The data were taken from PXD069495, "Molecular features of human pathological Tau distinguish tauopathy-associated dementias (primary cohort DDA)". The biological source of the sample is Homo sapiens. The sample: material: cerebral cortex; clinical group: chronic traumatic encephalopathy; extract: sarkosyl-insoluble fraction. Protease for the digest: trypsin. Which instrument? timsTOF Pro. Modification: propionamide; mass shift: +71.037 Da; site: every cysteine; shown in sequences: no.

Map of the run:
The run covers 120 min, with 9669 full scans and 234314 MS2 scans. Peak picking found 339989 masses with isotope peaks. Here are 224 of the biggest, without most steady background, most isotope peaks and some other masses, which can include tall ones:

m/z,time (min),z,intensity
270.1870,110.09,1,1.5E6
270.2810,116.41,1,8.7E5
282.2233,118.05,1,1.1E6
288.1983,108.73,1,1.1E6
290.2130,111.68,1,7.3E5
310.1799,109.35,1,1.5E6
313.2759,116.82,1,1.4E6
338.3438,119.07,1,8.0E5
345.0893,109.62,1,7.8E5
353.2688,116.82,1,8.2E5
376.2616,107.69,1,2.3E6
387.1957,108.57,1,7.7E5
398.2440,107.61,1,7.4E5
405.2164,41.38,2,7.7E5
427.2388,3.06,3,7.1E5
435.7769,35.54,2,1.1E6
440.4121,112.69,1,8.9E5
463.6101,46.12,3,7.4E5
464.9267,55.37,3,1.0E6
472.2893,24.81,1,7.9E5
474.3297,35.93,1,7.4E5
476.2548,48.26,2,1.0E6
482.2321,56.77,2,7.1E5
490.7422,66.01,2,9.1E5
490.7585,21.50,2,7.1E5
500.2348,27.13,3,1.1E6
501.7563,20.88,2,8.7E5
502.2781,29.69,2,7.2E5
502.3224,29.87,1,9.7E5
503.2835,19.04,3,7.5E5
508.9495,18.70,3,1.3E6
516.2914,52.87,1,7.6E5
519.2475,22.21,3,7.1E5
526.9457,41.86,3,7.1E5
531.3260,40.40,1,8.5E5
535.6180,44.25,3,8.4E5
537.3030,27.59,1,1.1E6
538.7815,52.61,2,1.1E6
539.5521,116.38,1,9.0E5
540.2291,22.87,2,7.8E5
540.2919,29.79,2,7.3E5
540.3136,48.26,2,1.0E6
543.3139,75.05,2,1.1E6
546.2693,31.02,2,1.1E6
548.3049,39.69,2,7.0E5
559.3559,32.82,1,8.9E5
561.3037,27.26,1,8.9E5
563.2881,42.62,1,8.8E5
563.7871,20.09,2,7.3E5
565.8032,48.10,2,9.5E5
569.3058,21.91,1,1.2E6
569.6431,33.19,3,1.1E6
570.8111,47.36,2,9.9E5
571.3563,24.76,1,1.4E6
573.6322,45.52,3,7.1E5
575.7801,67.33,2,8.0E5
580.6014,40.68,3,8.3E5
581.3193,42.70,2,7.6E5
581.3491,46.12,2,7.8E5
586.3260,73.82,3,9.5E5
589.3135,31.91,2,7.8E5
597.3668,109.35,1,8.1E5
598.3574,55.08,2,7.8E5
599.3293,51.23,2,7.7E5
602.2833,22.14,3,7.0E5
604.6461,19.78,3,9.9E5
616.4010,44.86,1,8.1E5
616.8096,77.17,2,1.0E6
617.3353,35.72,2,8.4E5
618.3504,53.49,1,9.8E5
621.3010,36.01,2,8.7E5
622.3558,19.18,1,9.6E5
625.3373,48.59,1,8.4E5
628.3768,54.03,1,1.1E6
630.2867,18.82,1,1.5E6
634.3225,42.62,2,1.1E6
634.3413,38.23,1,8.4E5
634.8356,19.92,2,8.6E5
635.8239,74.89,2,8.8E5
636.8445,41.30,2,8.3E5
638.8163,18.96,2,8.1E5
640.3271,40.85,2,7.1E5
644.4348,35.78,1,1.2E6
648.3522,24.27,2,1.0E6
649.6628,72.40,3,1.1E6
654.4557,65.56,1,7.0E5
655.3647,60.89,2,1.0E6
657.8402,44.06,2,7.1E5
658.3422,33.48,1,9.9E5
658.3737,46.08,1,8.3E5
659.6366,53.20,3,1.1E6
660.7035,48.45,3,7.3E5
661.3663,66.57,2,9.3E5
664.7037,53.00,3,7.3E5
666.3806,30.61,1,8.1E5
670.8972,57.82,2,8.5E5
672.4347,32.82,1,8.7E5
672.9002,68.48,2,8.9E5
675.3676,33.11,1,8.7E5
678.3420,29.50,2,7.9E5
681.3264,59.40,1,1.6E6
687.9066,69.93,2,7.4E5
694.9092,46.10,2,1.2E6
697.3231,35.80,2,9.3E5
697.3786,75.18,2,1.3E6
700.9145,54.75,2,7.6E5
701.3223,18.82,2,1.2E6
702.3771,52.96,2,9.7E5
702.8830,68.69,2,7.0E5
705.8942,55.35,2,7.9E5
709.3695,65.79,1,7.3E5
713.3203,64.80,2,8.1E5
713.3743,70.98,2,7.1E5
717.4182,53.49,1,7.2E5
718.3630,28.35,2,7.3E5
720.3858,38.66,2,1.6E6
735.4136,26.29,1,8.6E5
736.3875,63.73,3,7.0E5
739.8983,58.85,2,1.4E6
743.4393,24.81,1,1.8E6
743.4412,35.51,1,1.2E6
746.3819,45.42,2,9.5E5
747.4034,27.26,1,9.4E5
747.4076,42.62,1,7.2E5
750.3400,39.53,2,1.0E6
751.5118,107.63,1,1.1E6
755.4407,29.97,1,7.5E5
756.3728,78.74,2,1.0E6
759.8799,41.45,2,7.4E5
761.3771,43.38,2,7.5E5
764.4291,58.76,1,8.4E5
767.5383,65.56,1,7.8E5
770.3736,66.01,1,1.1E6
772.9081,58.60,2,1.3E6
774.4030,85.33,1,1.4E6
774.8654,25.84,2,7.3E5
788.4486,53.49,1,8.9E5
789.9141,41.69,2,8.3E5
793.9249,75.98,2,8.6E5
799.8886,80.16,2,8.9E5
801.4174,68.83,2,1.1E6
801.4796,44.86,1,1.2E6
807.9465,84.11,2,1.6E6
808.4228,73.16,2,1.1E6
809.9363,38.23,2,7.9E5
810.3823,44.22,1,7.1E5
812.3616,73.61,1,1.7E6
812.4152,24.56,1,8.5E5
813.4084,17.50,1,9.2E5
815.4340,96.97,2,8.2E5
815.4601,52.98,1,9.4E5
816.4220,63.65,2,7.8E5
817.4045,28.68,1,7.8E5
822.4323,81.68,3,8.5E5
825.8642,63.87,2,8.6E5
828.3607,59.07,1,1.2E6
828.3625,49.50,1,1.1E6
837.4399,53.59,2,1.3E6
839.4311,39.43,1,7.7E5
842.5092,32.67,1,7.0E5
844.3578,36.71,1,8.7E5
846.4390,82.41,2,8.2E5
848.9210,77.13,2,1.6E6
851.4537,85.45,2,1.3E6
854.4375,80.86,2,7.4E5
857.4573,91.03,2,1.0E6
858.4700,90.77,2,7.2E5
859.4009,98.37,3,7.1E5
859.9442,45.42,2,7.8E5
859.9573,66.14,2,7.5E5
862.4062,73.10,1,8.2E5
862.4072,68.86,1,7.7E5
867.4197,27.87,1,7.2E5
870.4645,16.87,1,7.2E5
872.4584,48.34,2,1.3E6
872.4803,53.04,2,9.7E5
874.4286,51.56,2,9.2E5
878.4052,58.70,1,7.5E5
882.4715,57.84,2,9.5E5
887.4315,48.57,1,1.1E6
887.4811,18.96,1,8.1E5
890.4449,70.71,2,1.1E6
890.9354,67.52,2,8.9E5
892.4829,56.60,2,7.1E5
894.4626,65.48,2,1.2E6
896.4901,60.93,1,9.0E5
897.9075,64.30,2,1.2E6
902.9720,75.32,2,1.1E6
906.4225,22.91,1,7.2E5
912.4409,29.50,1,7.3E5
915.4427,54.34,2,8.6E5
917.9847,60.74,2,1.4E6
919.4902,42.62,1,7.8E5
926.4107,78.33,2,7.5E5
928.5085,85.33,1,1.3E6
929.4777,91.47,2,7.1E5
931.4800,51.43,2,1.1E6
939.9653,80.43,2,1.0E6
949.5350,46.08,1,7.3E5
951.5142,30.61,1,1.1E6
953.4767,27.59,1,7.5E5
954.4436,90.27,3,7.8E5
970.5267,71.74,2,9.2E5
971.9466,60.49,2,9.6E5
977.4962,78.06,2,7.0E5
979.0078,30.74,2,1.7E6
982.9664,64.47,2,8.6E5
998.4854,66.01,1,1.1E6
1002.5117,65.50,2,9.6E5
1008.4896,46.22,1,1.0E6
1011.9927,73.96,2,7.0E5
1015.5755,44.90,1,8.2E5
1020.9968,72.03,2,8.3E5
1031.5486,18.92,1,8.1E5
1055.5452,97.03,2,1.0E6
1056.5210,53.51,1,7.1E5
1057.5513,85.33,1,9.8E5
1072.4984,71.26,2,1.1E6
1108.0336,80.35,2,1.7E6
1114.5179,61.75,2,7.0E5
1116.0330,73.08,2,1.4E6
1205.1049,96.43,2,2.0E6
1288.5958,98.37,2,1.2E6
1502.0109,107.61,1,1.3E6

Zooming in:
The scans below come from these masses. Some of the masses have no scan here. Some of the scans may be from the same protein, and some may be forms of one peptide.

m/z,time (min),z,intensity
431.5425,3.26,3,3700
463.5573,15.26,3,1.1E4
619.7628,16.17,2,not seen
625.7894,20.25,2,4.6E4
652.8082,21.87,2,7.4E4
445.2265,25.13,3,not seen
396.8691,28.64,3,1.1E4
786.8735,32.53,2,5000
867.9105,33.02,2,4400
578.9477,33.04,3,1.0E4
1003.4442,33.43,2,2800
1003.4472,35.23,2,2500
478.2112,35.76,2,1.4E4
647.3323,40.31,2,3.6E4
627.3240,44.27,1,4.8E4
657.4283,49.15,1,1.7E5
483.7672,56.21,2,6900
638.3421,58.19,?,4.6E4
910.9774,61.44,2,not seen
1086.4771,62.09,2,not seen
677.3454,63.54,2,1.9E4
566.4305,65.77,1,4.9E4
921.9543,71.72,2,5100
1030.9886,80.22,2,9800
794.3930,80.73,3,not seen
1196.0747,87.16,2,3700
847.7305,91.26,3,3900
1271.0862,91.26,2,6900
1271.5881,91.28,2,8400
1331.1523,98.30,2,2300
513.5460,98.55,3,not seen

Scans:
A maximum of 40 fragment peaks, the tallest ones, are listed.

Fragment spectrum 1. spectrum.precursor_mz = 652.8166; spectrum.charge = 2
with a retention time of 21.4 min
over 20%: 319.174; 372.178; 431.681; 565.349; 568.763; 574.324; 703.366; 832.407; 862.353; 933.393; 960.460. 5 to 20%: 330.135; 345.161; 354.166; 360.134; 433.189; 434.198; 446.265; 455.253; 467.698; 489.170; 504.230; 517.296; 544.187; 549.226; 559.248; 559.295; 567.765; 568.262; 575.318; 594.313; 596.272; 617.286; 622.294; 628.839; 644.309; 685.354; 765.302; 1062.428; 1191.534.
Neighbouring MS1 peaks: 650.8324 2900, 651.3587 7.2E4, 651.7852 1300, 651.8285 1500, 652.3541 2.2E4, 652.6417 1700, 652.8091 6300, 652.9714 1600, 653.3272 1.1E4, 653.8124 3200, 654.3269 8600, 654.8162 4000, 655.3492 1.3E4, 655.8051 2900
Best candidate: LGCQEEGAAEVK
ID confidence: very strong
Protein: G protein-coupled receptor kinase 5 (GRK5, P34947)
Labelled peaks:
345.161 → b3
360.134 → internal-GCQ
446.265 → y4
517.296 → y5
559.248 → y10-NH3^2+
567.765 → y10^2+
568.262 → y10^2+ isotope
568.763 → y10^2+ 2nd isotope
574.324 → y6
596.272 → y11^2+
644.309 → precursor-NH3^2+
685.354 → y7-H2O
703.366 → y7
832.407 → y8
960.460 → y9
1191.534 → y11

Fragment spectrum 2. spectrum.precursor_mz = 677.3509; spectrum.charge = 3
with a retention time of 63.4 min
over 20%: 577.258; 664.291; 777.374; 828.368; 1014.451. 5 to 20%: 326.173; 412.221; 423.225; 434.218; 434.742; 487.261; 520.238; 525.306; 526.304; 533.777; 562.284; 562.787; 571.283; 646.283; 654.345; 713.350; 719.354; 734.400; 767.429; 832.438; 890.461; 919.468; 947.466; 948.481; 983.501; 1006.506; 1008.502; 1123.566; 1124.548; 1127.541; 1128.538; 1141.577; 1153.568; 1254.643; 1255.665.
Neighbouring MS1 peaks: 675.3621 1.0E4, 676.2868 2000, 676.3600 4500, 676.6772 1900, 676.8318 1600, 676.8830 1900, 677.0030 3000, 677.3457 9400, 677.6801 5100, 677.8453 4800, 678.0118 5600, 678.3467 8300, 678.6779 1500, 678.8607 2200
Best candidate: unknown
A peptide near this m/z would explain some peaks: SLFSSIGEVESAK (2+, m/z 677.35): y7 719.354, y8 832.438, y9 919.468, y10 1006.506, y11 1153.568

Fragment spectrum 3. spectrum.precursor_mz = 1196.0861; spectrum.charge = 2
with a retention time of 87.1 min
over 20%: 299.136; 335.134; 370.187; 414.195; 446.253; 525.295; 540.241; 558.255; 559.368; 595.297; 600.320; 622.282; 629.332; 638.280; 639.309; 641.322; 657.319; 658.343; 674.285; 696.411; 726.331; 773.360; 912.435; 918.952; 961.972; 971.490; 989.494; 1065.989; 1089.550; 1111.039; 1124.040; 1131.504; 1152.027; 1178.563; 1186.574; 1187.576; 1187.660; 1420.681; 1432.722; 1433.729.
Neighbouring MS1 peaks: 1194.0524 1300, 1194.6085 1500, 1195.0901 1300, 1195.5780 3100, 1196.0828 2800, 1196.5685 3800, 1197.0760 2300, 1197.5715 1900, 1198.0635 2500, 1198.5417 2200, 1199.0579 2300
Best candidate: VNAEGSVDSVFSQ(deam)VCTHLDALK
ID confidence: very weak
Other contenders: VNAEGSVDSVFSQVCTHLDALK selected as M+1 [very weak]
The 1 Da shift has two readings: isotope or deamidation.
Protein: Adenylate kinase isoenzyme 1 (AK1, P00568), if the peptide is right
Labelled peaks (first sequence):
414.195 → b4
446.253 → y4
540.241 → b6-H2O
558.255 → b6
629.332 → a7
639.309 → b7-H2O
657.319 → b7
696.411 → y6
971.490 → y8
989.494 → y18^2+
1089.550 → y20^2+
1187.576 → precursor-NH3^2+
1420.681 → b14
1433.729 → y12

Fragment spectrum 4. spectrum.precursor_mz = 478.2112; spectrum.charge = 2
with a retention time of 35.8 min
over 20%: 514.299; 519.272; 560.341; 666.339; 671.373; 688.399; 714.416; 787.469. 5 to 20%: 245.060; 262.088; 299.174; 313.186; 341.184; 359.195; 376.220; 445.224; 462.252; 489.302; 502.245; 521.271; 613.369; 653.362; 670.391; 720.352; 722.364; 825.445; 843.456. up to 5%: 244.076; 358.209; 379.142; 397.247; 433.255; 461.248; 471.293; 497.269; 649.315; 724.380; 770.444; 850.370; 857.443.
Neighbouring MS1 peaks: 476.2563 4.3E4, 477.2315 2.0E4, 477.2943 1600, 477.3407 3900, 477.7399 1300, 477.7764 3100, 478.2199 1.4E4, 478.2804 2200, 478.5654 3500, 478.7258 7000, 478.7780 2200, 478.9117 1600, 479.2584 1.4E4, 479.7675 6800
Best candidate: DCFGCLR
ID confidence: strong
Protein: Barrier-to-autointegration factor (BANF1, O75531)
Labelled peaks:
262.088 → a2
379.142 → internal-CFG
445.224 → y3-NH3
462.252 → y3
502.245 → y4-NH3
519.272 → y4
649.315 → y5-NH3
666.339 → y5

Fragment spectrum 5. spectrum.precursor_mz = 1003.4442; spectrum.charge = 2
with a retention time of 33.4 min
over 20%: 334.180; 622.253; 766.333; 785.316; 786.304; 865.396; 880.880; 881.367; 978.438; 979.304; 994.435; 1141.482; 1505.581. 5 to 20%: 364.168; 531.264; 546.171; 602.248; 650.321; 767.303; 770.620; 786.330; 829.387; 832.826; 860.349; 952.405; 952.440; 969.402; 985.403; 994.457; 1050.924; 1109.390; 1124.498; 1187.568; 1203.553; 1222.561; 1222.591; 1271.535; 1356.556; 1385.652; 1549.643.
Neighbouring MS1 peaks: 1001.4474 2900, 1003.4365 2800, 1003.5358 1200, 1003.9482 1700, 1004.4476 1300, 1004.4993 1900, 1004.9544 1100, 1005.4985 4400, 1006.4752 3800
Best candidate: VFQSSTSQEQVYN(deam)DCAK
ID confidence: very weak
Protein: Kinesin-1 heavy chain (KIF5B, P33176), if the peptide is right
Labelled peaks:
531.264 → b5-H2O
622.253 → y5
650.321 → b6
767.303 → y6-H2O
785.316 → y6
865.396 → b8
994.435 → precursor-H2O^2+
994.457 → b9
1141.482 → y9
1203.553 → b11-H2O
1356.556 → y11

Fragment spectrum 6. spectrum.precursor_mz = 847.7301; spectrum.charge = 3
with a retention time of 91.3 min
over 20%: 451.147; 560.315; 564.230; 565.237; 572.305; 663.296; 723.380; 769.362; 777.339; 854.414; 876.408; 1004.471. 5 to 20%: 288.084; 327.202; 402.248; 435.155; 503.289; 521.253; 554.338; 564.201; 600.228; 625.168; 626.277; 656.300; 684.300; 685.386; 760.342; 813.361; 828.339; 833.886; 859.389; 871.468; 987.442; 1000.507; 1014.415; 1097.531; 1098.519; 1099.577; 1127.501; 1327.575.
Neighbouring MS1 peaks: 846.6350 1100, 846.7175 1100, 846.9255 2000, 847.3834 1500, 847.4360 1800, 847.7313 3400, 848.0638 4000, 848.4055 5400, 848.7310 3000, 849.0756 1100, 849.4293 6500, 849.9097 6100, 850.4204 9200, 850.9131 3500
Best candidate: DGDYIVNVQPIDDGWMYGTVQR
ID confidence: very strong
Protein: Isoform 2 of Nebulette (NEBL, O76041-2) (or a close relative)
Labelled peaks:
288.084 → b3
327.202 → internal-IVN
402.248 → y3
451.147 → b4
503.289 → y4
560.315 → y5
564.230 → b5
663.296 → b6
684.300 → internal-PIDDGW
723.380 → y6
760.342 → y13-H2O^2+
769.362 → y13^2+
777.339 → b7
854.414 → y7
859.389 → b8-NH3
876.408 → b8
987.442 → b9-NH3
1004.471 → b9
1097.531 → y9
1327.575 → y11

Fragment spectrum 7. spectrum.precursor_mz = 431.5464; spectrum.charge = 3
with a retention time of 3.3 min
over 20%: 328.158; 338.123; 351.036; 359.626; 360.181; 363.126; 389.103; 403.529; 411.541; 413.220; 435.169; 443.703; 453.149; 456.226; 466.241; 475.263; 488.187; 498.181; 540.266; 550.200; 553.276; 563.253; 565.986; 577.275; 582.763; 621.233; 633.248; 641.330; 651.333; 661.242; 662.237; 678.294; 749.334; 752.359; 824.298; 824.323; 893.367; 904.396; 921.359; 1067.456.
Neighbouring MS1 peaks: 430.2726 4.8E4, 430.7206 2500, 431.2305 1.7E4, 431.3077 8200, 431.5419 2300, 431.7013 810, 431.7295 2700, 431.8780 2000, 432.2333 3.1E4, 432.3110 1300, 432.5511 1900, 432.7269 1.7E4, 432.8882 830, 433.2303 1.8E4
Best candidate: KPYCN(deam)AHYPK
ID confidence: strong
Protein: Isoform 2 of Nebulette (NEBL, O76041-2) (or a close relative)
Labelled peaks:
443.703 → b7^2+
582.763 → y9^2+
678.294 → b5
749.334 → b6
904.396 → y7
1067.456 → y8

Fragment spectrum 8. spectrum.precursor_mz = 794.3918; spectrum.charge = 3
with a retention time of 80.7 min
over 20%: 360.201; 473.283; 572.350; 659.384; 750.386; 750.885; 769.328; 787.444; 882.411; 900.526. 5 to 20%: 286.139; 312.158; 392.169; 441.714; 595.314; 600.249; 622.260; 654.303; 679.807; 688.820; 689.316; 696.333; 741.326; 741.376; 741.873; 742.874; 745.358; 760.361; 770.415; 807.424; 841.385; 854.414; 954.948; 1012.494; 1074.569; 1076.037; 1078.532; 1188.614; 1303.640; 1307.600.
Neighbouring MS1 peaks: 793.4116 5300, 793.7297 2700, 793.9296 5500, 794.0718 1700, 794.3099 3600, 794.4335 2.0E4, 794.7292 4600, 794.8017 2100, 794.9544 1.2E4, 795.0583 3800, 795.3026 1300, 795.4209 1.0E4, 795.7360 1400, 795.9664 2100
Best candidate: AHSNPDFLPVDNCLQSVLGQR
ID confidence: very strong
Protein: Striatin-interacting protein 1 (STRIP1, Q5VSL9)
Labelled peaks:
312.158 → internal-PVD
360.201 → y3
392.169 → b4-H2O
441.714 → b8^2+
473.283 → y4
572.350 → y5
600.249 → internal-PVDNC
622.260 → b6
654.303 → b12^2+
659.384 → y6
741.326 → b13^2+
741.376 → y13-H2O^2+
741.873 → y13-NH3^2+
750.386 → y13^2+
750.885 → y13^2+ isotope
769.328 → b7
770.415 → y7-NH3
787.444 → y7
854.414 → a8
882.411 → b8
900.526 → y8
954.948 → b17^2+
1074.569 → y9
1078.532 → b10
1188.614 → y10
1303.640 → y11
1307.600 → b12

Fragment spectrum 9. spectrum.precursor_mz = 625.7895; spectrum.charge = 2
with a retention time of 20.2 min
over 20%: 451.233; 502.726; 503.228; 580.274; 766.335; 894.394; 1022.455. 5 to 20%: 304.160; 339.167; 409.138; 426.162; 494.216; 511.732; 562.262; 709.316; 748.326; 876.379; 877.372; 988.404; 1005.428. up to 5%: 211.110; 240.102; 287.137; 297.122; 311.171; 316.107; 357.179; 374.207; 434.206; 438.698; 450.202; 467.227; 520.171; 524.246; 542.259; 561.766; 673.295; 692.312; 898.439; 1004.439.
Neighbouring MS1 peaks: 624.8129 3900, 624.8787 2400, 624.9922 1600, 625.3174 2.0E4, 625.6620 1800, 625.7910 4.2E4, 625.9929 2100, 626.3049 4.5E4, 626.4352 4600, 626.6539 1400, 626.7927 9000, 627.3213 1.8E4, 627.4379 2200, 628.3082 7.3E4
Best candidate: EVQQGEEFER
ID confidence: very strong
Protein: Adenylate kinase isoenzyme 1 (AK1, P00568)
Labelled peaks:
211.110 → b2-H2O
287.137 → y2-NH3
304.160 → y2
339.167 → b3-H2O
357.179 → b3
434.206 → y3-NH3
438.698 → y7-H2O^2+
451.233 → y3
467.227 → b4-H2O
502.726 → y8-H2O^2+
503.228 → y8-H2O^2+ isotope
511.732 → y8^2+
524.246 → b5-H2O
542.259 → b5
562.262 → y4-H2O
580.274 → y4
709.316 → y5
748.326 → y6-H2O
766.335 → y6
876.379 → y7-H2O
877.372 → y7-NH3
894.394 → y7
1004.439 → y8-H2O
1005.428 → y8-NH3
1022.455 → y8

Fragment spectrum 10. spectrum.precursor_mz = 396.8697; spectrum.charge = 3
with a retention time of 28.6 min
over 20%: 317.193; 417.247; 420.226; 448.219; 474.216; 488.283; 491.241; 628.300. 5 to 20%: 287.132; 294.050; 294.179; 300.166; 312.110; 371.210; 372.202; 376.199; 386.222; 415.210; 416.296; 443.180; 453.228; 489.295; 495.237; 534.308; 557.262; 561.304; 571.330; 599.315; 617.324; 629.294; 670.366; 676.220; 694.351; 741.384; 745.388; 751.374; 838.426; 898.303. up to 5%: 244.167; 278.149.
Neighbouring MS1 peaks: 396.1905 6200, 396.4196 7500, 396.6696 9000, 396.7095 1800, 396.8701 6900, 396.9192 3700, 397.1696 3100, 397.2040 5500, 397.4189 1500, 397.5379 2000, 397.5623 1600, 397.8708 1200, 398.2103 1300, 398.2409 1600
Best candidate: GAAGVTDGNEVAK
ID confidence: very weak
Labelled peaks:
300.166 → y6-H2O^2+
599.315 → y6-H2O
617.324 → y6
629.294 → b8

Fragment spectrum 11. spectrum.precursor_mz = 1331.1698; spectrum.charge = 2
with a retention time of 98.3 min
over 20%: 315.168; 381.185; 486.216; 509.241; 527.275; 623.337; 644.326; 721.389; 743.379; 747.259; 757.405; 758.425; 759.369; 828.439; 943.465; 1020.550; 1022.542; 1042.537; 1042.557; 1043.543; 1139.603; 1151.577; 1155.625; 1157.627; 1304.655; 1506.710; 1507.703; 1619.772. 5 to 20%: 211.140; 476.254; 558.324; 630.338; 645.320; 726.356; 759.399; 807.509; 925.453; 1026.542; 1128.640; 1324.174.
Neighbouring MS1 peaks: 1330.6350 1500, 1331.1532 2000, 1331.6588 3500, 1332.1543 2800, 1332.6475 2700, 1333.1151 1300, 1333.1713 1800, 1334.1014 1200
Best candidate: TDSINILADVLPEEMPTTVLQSM(ox)K
ID confidence: strong
Protein: Striatin-interacting protein 1 (STRIP1, Q5VSL9)
Labelled peaks:
315.168 → internal-SIN
381.185 → y3
509.241 → y4
558.324 → y5-CH4SO
644.326 → b6
721.389 → y6
757.405 → b7
828.439 → b8
925.453 → b9-H2O
943.465 → b9
1020.550 → y9
1042.537 → b10
1151.577 → y10
1155.625 → b11
1506.710 → y13
1507.703 → y13 isotope
1619.772 → y14

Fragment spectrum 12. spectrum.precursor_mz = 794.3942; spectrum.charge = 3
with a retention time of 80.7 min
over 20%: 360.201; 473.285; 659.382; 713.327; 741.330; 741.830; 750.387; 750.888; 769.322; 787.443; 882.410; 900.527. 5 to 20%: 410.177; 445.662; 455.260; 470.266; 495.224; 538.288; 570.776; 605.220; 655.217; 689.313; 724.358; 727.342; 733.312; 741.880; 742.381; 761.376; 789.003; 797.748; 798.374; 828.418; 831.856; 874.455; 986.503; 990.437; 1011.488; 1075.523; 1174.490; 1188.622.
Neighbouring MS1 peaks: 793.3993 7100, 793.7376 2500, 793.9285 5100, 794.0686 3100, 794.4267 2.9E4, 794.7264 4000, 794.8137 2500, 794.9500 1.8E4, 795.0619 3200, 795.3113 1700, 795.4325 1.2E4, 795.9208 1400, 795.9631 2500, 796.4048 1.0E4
Same precursor as scan 8 and at about the same time. Shared peaks include that scan's b13^2+, y3, y4, y6, y7, y8, y10 and y13^2+.
Best candidate: AHSNPDFLPVDNCLQSVLGQR
ID confidence: strong
Protein: Striatin-interacting protein 1 (STRIP1, Q5VSL9)
Labelled peaks:
360.201 → y3
410.177 → b4
473.285 → y4
659.382 → y6
713.327 → internal-PVDNCL
741.330 → b13^2+
741.830 → b13^2+ isotope
741.880 → y13-NH3^2+
742.381 → y13-NH3^2+ isotope
750.387 → y13^2+
750.888 → y13^2+ isotope
769.322 → b7
787.443 → y7
882.410 → b8
900.527 → y8
986.503 → y17^2+
1011.488 → b18^2+
1188.622 → y10

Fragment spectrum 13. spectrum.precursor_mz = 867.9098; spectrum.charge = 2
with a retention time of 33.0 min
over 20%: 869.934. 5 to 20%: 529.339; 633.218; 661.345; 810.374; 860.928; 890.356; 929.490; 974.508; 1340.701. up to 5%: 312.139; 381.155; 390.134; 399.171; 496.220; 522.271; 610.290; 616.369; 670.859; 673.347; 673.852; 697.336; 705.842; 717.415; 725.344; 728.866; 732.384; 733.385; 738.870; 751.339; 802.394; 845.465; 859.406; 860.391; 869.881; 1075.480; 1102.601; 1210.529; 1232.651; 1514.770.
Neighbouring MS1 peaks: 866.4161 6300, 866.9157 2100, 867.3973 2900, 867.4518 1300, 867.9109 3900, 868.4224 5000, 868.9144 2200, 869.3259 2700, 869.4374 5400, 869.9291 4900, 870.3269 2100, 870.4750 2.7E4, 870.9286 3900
Best candidate: MEENEKELAACQLR
ID confidence: very strong
Protein: Kinesin-1 heavy chain (KIF5B, P33176)
Labelled peaks:
390.134 → b3
633.218 → b5
661.345 → y5
673.347 → y11^2+
673.852 → y11^2+ isotope
728.866 → y12-H2O^2+
732.384 → y6
802.394 → y13^2+
845.465 → y7
859.406 → precursor-NH3^2+
890.356 → b7
974.508 → y8
1102.601 → y9

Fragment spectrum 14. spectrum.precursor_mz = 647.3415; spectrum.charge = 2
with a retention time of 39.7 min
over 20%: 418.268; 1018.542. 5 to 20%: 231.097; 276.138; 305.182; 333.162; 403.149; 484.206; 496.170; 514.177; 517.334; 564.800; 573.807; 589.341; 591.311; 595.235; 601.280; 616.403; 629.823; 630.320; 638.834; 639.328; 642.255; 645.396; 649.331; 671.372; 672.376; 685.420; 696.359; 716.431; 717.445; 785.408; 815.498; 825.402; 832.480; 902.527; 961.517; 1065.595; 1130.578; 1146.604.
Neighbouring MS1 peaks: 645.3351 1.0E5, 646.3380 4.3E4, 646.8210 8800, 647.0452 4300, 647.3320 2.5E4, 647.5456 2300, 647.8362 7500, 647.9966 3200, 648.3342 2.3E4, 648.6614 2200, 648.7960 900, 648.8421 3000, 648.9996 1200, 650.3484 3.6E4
Best candidate: FQGEDTVVIASK
ID confidence: very strong
Protein: Kinesin-1 heavy chain (KIF5B, P33176)
Labelled peaks:
276.138 → b2
305.182 → y3
333.162 → b3
403.149 → internal-GEDT
418.268 → y4
517.334 → y5
564.800 → y11-H2O^2+
573.807 → y11^2+
616.403 → y6
638.834 → precursor-NH3^2+
717.445 → y7
832.480 → y8
961.517 → y9
1018.542 → y10
1146.604 → y11

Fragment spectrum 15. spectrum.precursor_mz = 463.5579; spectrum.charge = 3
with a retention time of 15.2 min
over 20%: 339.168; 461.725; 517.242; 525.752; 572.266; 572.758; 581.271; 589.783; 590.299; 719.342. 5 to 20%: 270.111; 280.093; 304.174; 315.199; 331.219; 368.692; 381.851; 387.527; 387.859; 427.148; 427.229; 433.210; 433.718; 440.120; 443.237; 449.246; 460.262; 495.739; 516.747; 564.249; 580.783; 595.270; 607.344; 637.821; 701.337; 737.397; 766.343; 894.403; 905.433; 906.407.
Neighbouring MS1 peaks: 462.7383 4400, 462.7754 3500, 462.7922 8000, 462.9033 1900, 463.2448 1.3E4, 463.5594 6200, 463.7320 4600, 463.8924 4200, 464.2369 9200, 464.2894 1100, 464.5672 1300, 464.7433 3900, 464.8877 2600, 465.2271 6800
Best candidate: (pyro)-EVQQGEEFERR
ID confidence: moderate
Protein: Adenylate kinase isoenzyme 1 (AK1, P00568), if the peptide is right
Labelled peaks:
304.174 → y4^2+
331.219 → y2
339.168 → b3
368.692 → y5^2+
433.210 → y6^2+
443.237 → y3-NH3
460.262 → y3
461.725 → y7^2+
516.747 → y8-H2O^2+
517.242 → y8-NH3^2+
525.752 → y8^2+
580.783 → y9-H2O^2+
581.271 → y9-NH3^2+
589.783 → y9^2+
590.299 → y4-NH3
719.342 → y5-NH3

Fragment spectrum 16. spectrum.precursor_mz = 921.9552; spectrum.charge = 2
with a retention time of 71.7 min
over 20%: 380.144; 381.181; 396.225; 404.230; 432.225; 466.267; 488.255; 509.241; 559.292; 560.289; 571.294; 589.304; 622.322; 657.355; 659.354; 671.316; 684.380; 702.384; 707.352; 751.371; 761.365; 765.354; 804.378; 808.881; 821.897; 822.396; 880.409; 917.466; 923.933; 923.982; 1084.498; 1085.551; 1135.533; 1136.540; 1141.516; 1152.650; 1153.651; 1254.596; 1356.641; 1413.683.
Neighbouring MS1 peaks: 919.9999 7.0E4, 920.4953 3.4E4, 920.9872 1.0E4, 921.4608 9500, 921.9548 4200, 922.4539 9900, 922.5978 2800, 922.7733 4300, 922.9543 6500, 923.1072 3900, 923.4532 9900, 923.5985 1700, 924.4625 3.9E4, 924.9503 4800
Best candidate: TVLCTLGGFEELQSM(ox)K
ID confidence: very strong
Protein: Striatin-interacting protein 1 (STRIP1, Q5VSL9)
Labelled peaks:
381.181 → y3
488.255 → b4
509.241 → y4
571.294 → b5-H2O
589.304 → b5
622.322 → y5
684.380 → b6-H2O
702.384 → b6
751.371 → y6
765.354 → y13^2+
821.897 → y14^2+
822.396 → y14^2+ isotope
880.409 → y7
1084.498 → y9
1141.516 → y10
1254.596 → y11

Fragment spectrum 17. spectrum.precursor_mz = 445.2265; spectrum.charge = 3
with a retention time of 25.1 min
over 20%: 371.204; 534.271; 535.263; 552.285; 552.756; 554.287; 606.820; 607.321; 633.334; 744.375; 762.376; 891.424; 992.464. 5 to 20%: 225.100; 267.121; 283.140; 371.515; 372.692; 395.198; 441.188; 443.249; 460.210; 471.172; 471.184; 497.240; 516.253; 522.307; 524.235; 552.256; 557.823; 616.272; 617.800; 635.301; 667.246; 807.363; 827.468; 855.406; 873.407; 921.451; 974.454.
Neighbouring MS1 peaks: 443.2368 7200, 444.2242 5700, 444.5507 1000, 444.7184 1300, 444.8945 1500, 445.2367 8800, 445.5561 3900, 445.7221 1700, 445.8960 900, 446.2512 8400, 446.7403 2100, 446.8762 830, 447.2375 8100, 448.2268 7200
Best candidate: VLETEEVYSHK
ID confidence: very strong
Protein: G protein-coupled receptor kinase 5 (GRK5, P34947)
Labelled peaks:
371.204 → y3
443.249 → b4
516.253 → y4-H2O
534.271 → y4
552.256 → y9-H2O^2+
617.800 → y10^2+
633.334 → y5
762.376 → y6
873.407 → y7-H2O
891.424 → y7
974.454 → y8-H2O
992.464 → y8

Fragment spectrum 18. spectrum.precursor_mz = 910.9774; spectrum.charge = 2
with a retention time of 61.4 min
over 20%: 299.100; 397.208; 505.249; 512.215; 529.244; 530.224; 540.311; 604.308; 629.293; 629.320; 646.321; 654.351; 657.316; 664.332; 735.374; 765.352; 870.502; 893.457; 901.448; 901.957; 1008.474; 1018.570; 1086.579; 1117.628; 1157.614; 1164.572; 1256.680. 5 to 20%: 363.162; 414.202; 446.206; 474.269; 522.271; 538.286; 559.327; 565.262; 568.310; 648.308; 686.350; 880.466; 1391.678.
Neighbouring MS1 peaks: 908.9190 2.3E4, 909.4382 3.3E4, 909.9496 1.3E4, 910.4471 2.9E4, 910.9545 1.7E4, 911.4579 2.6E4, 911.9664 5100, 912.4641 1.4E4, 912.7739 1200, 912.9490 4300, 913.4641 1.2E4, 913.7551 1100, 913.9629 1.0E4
Best candidate: QSFTTVADTPENLR(cit)LK
ID confidence: weak
Protein: Isoform 2 of Nebulette (NEBL, O76041-2), if the peptide is right
Labelled peaks:
363.162 → b3
446.206 → b4-H2O
565.262 → b5
646.321 → b6-H2O
664.332 → b6
735.374 → b7
870.502 → y7
901.957 → precursor-H2O^2+
1086.579 → y9
1157.614 → y10
1256.680 → y11

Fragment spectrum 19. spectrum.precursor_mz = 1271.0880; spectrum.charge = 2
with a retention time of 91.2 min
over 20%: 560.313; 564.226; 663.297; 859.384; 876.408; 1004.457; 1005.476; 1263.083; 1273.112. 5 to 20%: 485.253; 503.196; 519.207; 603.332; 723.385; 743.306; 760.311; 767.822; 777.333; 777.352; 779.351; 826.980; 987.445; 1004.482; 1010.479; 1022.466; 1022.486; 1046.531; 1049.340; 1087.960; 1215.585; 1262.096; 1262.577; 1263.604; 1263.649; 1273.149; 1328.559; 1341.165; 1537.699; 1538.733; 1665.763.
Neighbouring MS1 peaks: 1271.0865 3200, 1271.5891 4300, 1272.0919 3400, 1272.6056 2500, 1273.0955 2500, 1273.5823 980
Same neutral mass as scan 6, in a different charge state and at about the same time. Shared peaks include that scan's b5, b6, b7, b8, b9, y5 and y6.
Best candidate: DGDYIVNVQPIDDGWMYGTVQR
ID confidence: strong
Protein: Isoform 2 of Nebulette (NEBL, O76041-2) (or a close relative)
Labelled peaks:
560.313 → y5
564.226 → b5
663.297 → b6
723.385 → y6
760.311 → b7-NH3
777.333 → b7
859.384 → b8-NH3
876.408 → b8
987.445 → b9-NH3
1004.457 → b9
1022.486 → y8-H2O
1262.096 → precursor-H2O^2+
1262.577 → precursor-NH3^2+
1263.083 → precursor-NH3^2+ isotope
1537.699 → y13
1665.763 → y14

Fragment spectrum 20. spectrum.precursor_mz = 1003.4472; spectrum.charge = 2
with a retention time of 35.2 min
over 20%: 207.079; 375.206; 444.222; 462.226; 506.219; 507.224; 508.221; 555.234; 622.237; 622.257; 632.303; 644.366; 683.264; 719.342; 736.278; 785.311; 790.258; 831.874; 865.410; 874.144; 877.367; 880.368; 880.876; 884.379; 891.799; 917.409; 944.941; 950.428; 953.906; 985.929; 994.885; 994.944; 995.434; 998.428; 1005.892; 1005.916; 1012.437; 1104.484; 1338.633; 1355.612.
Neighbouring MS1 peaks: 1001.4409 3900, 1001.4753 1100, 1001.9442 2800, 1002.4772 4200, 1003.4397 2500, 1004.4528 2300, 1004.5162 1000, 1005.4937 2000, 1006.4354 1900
Best candidate: VFQSSTSQEQVYN(deam)DCAK
ID confidence: very strong
Protein: Kinesin-1 heavy chain (KIF5B, P33176)
Labelled peaks:
375.206 → b3
444.222 → b4-H2O
462.226 → b4
506.219 → internal-QVYN(deam)
507.224 → y4
622.257 → y5
632.303 → b6-H2O
719.342 → b7-H2O
785.311 → y6
865.410 → b8
880.368 → y15^2+
884.379 → y7
953.906 → y16^2+
994.944 → precursor-NH3^2+
995.434 → y8-NH3
1012.437 → y8
1104.484 → b10-H2O

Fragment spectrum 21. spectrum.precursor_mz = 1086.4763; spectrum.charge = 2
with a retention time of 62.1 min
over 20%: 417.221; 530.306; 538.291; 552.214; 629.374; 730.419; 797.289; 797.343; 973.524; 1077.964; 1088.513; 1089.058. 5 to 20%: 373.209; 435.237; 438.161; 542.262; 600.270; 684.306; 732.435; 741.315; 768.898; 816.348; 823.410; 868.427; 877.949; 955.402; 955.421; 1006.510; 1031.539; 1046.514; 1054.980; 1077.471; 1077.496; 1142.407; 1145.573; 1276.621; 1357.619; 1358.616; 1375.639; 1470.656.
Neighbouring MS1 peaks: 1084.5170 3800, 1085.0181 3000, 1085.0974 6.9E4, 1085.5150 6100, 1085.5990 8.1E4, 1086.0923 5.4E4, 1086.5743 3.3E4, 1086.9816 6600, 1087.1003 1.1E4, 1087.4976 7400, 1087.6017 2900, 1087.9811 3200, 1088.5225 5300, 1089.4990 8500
Best candidate: VYCDMNTEN(deam)GGWTVIQNR
ID confidence: moderate
Protein: Fibrinogen beta chain (FGB, P02675), if the peptide is right
Labelled peaks:
417.221 → y3
530.306 → y4
552.214 → b4
629.374 → y5
730.419 → y6
955.421 → y16^2+
973.524 → y8
1077.471 → precursor-H2O^2+
1077.964 → precursor-NH3^2+
1142.407 → b9
1145.573 → y10

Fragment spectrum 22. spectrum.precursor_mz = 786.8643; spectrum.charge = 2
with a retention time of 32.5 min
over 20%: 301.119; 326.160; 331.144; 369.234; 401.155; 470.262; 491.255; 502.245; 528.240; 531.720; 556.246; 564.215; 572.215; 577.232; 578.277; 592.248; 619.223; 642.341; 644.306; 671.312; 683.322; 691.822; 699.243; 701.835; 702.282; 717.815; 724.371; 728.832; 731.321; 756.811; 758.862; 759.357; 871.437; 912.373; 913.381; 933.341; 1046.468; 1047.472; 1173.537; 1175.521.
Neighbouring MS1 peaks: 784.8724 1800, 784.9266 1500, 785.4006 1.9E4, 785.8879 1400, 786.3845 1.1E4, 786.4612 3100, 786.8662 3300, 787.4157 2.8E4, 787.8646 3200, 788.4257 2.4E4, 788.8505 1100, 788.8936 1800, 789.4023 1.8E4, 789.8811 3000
Best candidate: DGQVQCLNCPEPK
ID confidence: very strong
Protein: E3 ubiquitin-protein ligase RNF14 (RNF14, Q9UBS8)
Labelled peaks:
301.119 → b3
470.262 → y4
528.240 → b5
578.277 → y9-H2O^2+
644.306 → y5
691.822 → y11-H2O^2+
702.282 → b6
871.437 → y7
912.373 → b8-NH3
913.381 → b8-NH3 isotope
1173.537 → y9

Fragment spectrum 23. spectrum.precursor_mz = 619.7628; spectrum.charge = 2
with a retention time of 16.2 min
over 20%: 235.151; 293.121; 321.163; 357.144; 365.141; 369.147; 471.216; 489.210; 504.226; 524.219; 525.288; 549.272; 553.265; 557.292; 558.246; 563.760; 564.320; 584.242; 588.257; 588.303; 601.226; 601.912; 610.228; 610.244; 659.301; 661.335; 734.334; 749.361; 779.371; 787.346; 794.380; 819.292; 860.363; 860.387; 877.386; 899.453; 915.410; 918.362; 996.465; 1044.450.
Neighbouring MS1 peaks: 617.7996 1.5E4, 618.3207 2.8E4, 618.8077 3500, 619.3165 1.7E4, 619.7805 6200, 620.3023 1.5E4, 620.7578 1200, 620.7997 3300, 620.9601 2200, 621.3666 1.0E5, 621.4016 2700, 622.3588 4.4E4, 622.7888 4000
Best candidate: GCFHCEVCK
ID confidence: very strong
Protein: Isoform 2 of Nebulette (NEBL, O76041-2)
Labelled peaks:
321.163 → y2
504.226 → y7^2+
549.272 → y4
819.292 → b6
860.387 → y6
918.362 → b7

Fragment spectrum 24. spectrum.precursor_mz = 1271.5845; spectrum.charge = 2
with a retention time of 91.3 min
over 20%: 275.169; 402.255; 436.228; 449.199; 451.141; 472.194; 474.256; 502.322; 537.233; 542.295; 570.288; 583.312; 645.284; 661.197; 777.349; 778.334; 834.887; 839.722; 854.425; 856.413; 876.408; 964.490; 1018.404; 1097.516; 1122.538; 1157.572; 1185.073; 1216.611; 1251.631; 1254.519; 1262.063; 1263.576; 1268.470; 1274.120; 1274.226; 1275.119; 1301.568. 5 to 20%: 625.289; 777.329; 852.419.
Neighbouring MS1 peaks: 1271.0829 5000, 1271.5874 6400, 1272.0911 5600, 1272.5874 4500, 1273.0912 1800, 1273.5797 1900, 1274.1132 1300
Best candidate: no confident match

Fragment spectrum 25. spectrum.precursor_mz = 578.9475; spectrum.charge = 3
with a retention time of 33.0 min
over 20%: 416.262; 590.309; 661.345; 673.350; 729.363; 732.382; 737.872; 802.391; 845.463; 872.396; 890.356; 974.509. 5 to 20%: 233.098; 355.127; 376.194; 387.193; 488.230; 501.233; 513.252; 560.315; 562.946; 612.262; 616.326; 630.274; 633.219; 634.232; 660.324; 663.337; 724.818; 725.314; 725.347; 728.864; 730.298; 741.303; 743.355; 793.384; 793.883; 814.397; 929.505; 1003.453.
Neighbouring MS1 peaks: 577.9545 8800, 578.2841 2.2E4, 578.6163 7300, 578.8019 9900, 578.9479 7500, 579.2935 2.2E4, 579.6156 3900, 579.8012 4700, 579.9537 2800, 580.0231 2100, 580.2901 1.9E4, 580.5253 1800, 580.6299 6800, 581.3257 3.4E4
Same neutral mass as scan 13, at another charge and at about the same time. Shared peaks include scan 13's b5, b7, y5, y6, y7, y8, y11^2+ and y13^2+.
Best candidate: MEENEKELAACQLR
ID confidence: very strong
Protein: Kinesin-1 heavy chain (KIF5B, P33176)
Labelled peaks:
233.098 → a2
416.262 → y3
501.233 → internal-ENEK
590.309 → y4
616.326 → y10^2+
633.219 → b5
661.345 → y5
673.350 → y11^2+
728.864 → y12-H2O^2+
729.363 → y12-NH3^2+
732.382 → y6
737.872 → y12^2+
793.384 → y13-H2O^2+
793.883 → y13-NH3^2+
802.391 → y13^2+
845.463 → y7
890.356 → b7
974.509 → y8
Probable second peptide in the scan: FHGCVDEDVFHNSR (3+, m/z 578.26): y3 376.194, y4 513.252, y5 660.324, b6 730.298, y8 1003.453

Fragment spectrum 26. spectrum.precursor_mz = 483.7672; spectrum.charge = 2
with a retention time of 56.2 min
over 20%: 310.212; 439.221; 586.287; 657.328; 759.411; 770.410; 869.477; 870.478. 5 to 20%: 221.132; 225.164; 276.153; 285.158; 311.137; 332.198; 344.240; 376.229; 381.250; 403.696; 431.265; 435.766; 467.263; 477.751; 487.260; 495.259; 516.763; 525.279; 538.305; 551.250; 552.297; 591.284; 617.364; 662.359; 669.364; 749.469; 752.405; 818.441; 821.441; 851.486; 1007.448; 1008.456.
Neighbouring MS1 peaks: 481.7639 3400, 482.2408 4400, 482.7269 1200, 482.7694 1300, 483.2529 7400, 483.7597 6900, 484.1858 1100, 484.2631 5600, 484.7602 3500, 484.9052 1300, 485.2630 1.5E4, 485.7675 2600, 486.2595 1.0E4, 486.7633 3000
Best candidate: PVIAFYEK
ID confidence: very strong
Protein: Adenylate kinase isoenzyme 1 (AK1, P00568)
Labelled peaks:
276.153 → y2
310.212 → b3
311.137 → internal-FY
332.198 → internal-IAF
381.250 → b4
431.265 → internal-VIAF
439.221 → y3
495.259 → internal-IAFY
586.287 → y4
657.328 → y5
752.405 → y6-H2O
770.410 → y6
869.477 → y7

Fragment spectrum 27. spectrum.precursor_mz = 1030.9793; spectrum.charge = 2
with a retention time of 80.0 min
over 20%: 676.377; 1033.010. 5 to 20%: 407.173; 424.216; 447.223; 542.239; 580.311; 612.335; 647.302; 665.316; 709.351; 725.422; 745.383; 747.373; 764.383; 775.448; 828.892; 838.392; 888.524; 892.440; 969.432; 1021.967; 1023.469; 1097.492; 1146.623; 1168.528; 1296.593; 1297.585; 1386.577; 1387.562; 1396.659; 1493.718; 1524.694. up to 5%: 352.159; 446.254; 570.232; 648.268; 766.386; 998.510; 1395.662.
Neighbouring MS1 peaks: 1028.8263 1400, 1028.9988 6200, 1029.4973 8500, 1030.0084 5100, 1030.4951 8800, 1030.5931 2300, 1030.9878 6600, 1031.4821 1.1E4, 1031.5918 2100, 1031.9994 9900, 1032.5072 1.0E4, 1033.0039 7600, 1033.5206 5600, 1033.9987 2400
Best candidate: YTSIAEVQAQMEEEYLR selected as M+1
ID confidence: strong
Protein: Striatin-interacting protein 1 (STRIP1, Q5VSL9)
Labelled peaks:
447.223 → b4-H2O
580.311 → y4
647.302 → b6-H2O
665.316 → b6
709.351 → y5
764.383 → b7
838.392 → y6
892.440 → b8
969.432 → y7
1021.967 → precursor-NH3^2+
1097.492 → y8
1168.528 → y9
1296.593 → y10
1395.662 → y11
1396.659 → y11 isotope
1524.694 → y12

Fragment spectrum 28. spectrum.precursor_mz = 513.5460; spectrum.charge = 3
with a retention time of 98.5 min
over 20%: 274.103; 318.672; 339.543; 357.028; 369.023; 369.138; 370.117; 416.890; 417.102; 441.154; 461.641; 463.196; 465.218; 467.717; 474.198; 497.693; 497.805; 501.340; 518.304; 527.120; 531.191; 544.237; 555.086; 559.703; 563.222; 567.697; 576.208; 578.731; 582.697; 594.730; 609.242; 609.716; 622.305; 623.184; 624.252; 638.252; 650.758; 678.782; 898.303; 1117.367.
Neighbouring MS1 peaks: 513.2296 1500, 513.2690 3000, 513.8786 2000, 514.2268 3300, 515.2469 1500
Best candidate: no peptide assigned

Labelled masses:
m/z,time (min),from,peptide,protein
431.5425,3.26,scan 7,KPYCN(deam)AHYPK,NEBL (or a close relative)
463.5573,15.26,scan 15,(pyro)-EVQQGEEFERR (uncertain),"AK1, if the peptide is right"
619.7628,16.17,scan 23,GCFHCEVCK,NEBL
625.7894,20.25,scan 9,EVQQGEEFER,AK1
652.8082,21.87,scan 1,LGCQEEGAAEVK,GRK5
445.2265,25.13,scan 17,VLETEEVYSHK,GRK5
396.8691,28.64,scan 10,GAAGVTDGNEVAK (only a guess),-
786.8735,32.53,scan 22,DGQVQCLNCPEPK,RNF14
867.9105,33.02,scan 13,MEENEKELAACQLR,KIF5B
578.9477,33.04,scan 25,MEENEKELAACQLR,KIF5B
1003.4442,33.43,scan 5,VFQSSTSQEQVYN(deam)DCAK (only a guess),"KIF5B, if the peptide is right"
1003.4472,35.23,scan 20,VFQSSTSQEQVYN(deam)DCAK,KIF5B
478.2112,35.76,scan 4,DCFGCLR,BANF1
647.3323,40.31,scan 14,FQGEDTVVIASK,KIF5B
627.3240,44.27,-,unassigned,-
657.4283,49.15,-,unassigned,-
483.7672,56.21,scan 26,PVIAFYEK,AK1
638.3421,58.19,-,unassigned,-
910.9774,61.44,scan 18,QSFTTVADTPENLR(cit)LK (only a guess),"NEBL, if the peptide is right"
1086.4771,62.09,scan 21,VYCDMNTEN(deam)GGWTVIQNR (uncertain),"FGB, if the peptide is right"
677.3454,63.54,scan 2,unassigned,-
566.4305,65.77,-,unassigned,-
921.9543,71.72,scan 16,TVLCTLGGFEELQSM(ox)K,STRIP1
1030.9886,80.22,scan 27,YTSIAEVQAQMEEEYLR selected as M+1,STRIP1
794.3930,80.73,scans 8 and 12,AHSNPDFLPVDNCLQSVLGQR,STRIP1
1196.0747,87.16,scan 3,VNAEGSVDSVFSQ(deam)VCTHLDALK (only a guess),"AK1, if the peptide is right"
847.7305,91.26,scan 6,DGDYIVNVQPIDDGWMYGTVQR,NEBL (or a close relative)
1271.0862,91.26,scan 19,DGDYIVNVQPIDDGWMYGTVQR,NEBL (or a close relative)
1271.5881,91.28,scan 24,unassigned,-
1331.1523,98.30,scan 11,TDSINILADVLPEEMPTTVLQSM(ox)K,STRIP1
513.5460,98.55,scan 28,unassigned,-

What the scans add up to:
- Scans 1 and 17: 2 peptides of G protein-coupled receptor kinase 5 (GRK5, P34947). These scans cover residues 401-411 and 432-443 of its 590 residues.
- Scans 6, 7, 19 and 23: 3 peptides of Isoform 2 of Nebulette (NEBL, O76041-2). These scans cover residues 28-36, 50-59 and 233-254 of its 270 residues. 2 of the peptides could also come from a close relative. Scan 18 may belong here too.
- Scans 8, 11, 12, 16 and 27: 4 peptides of Striatin-interacting protein 1 (STRIP1, Q5VSL9). These scans cover residues 293-308, 475-491, 539-562 and 786-806 of its 837 residues.
- Scans 9 and 26: 2 peptides of Adenylate kinase isoenzyme 1 (AK1, P00568). These scans cover residues 98-107 and 159-166 of its 194 residues. Scans 3 and 15 may belong here too.
- Scans 13, 14, 20 and 25: 3 peptides of Kinesin-1 heavy chain (KIF5B, P33176). These scans cover residues 33-44, 51-67 and 622-635 of its 963 residues. Scan 5 may belong here too.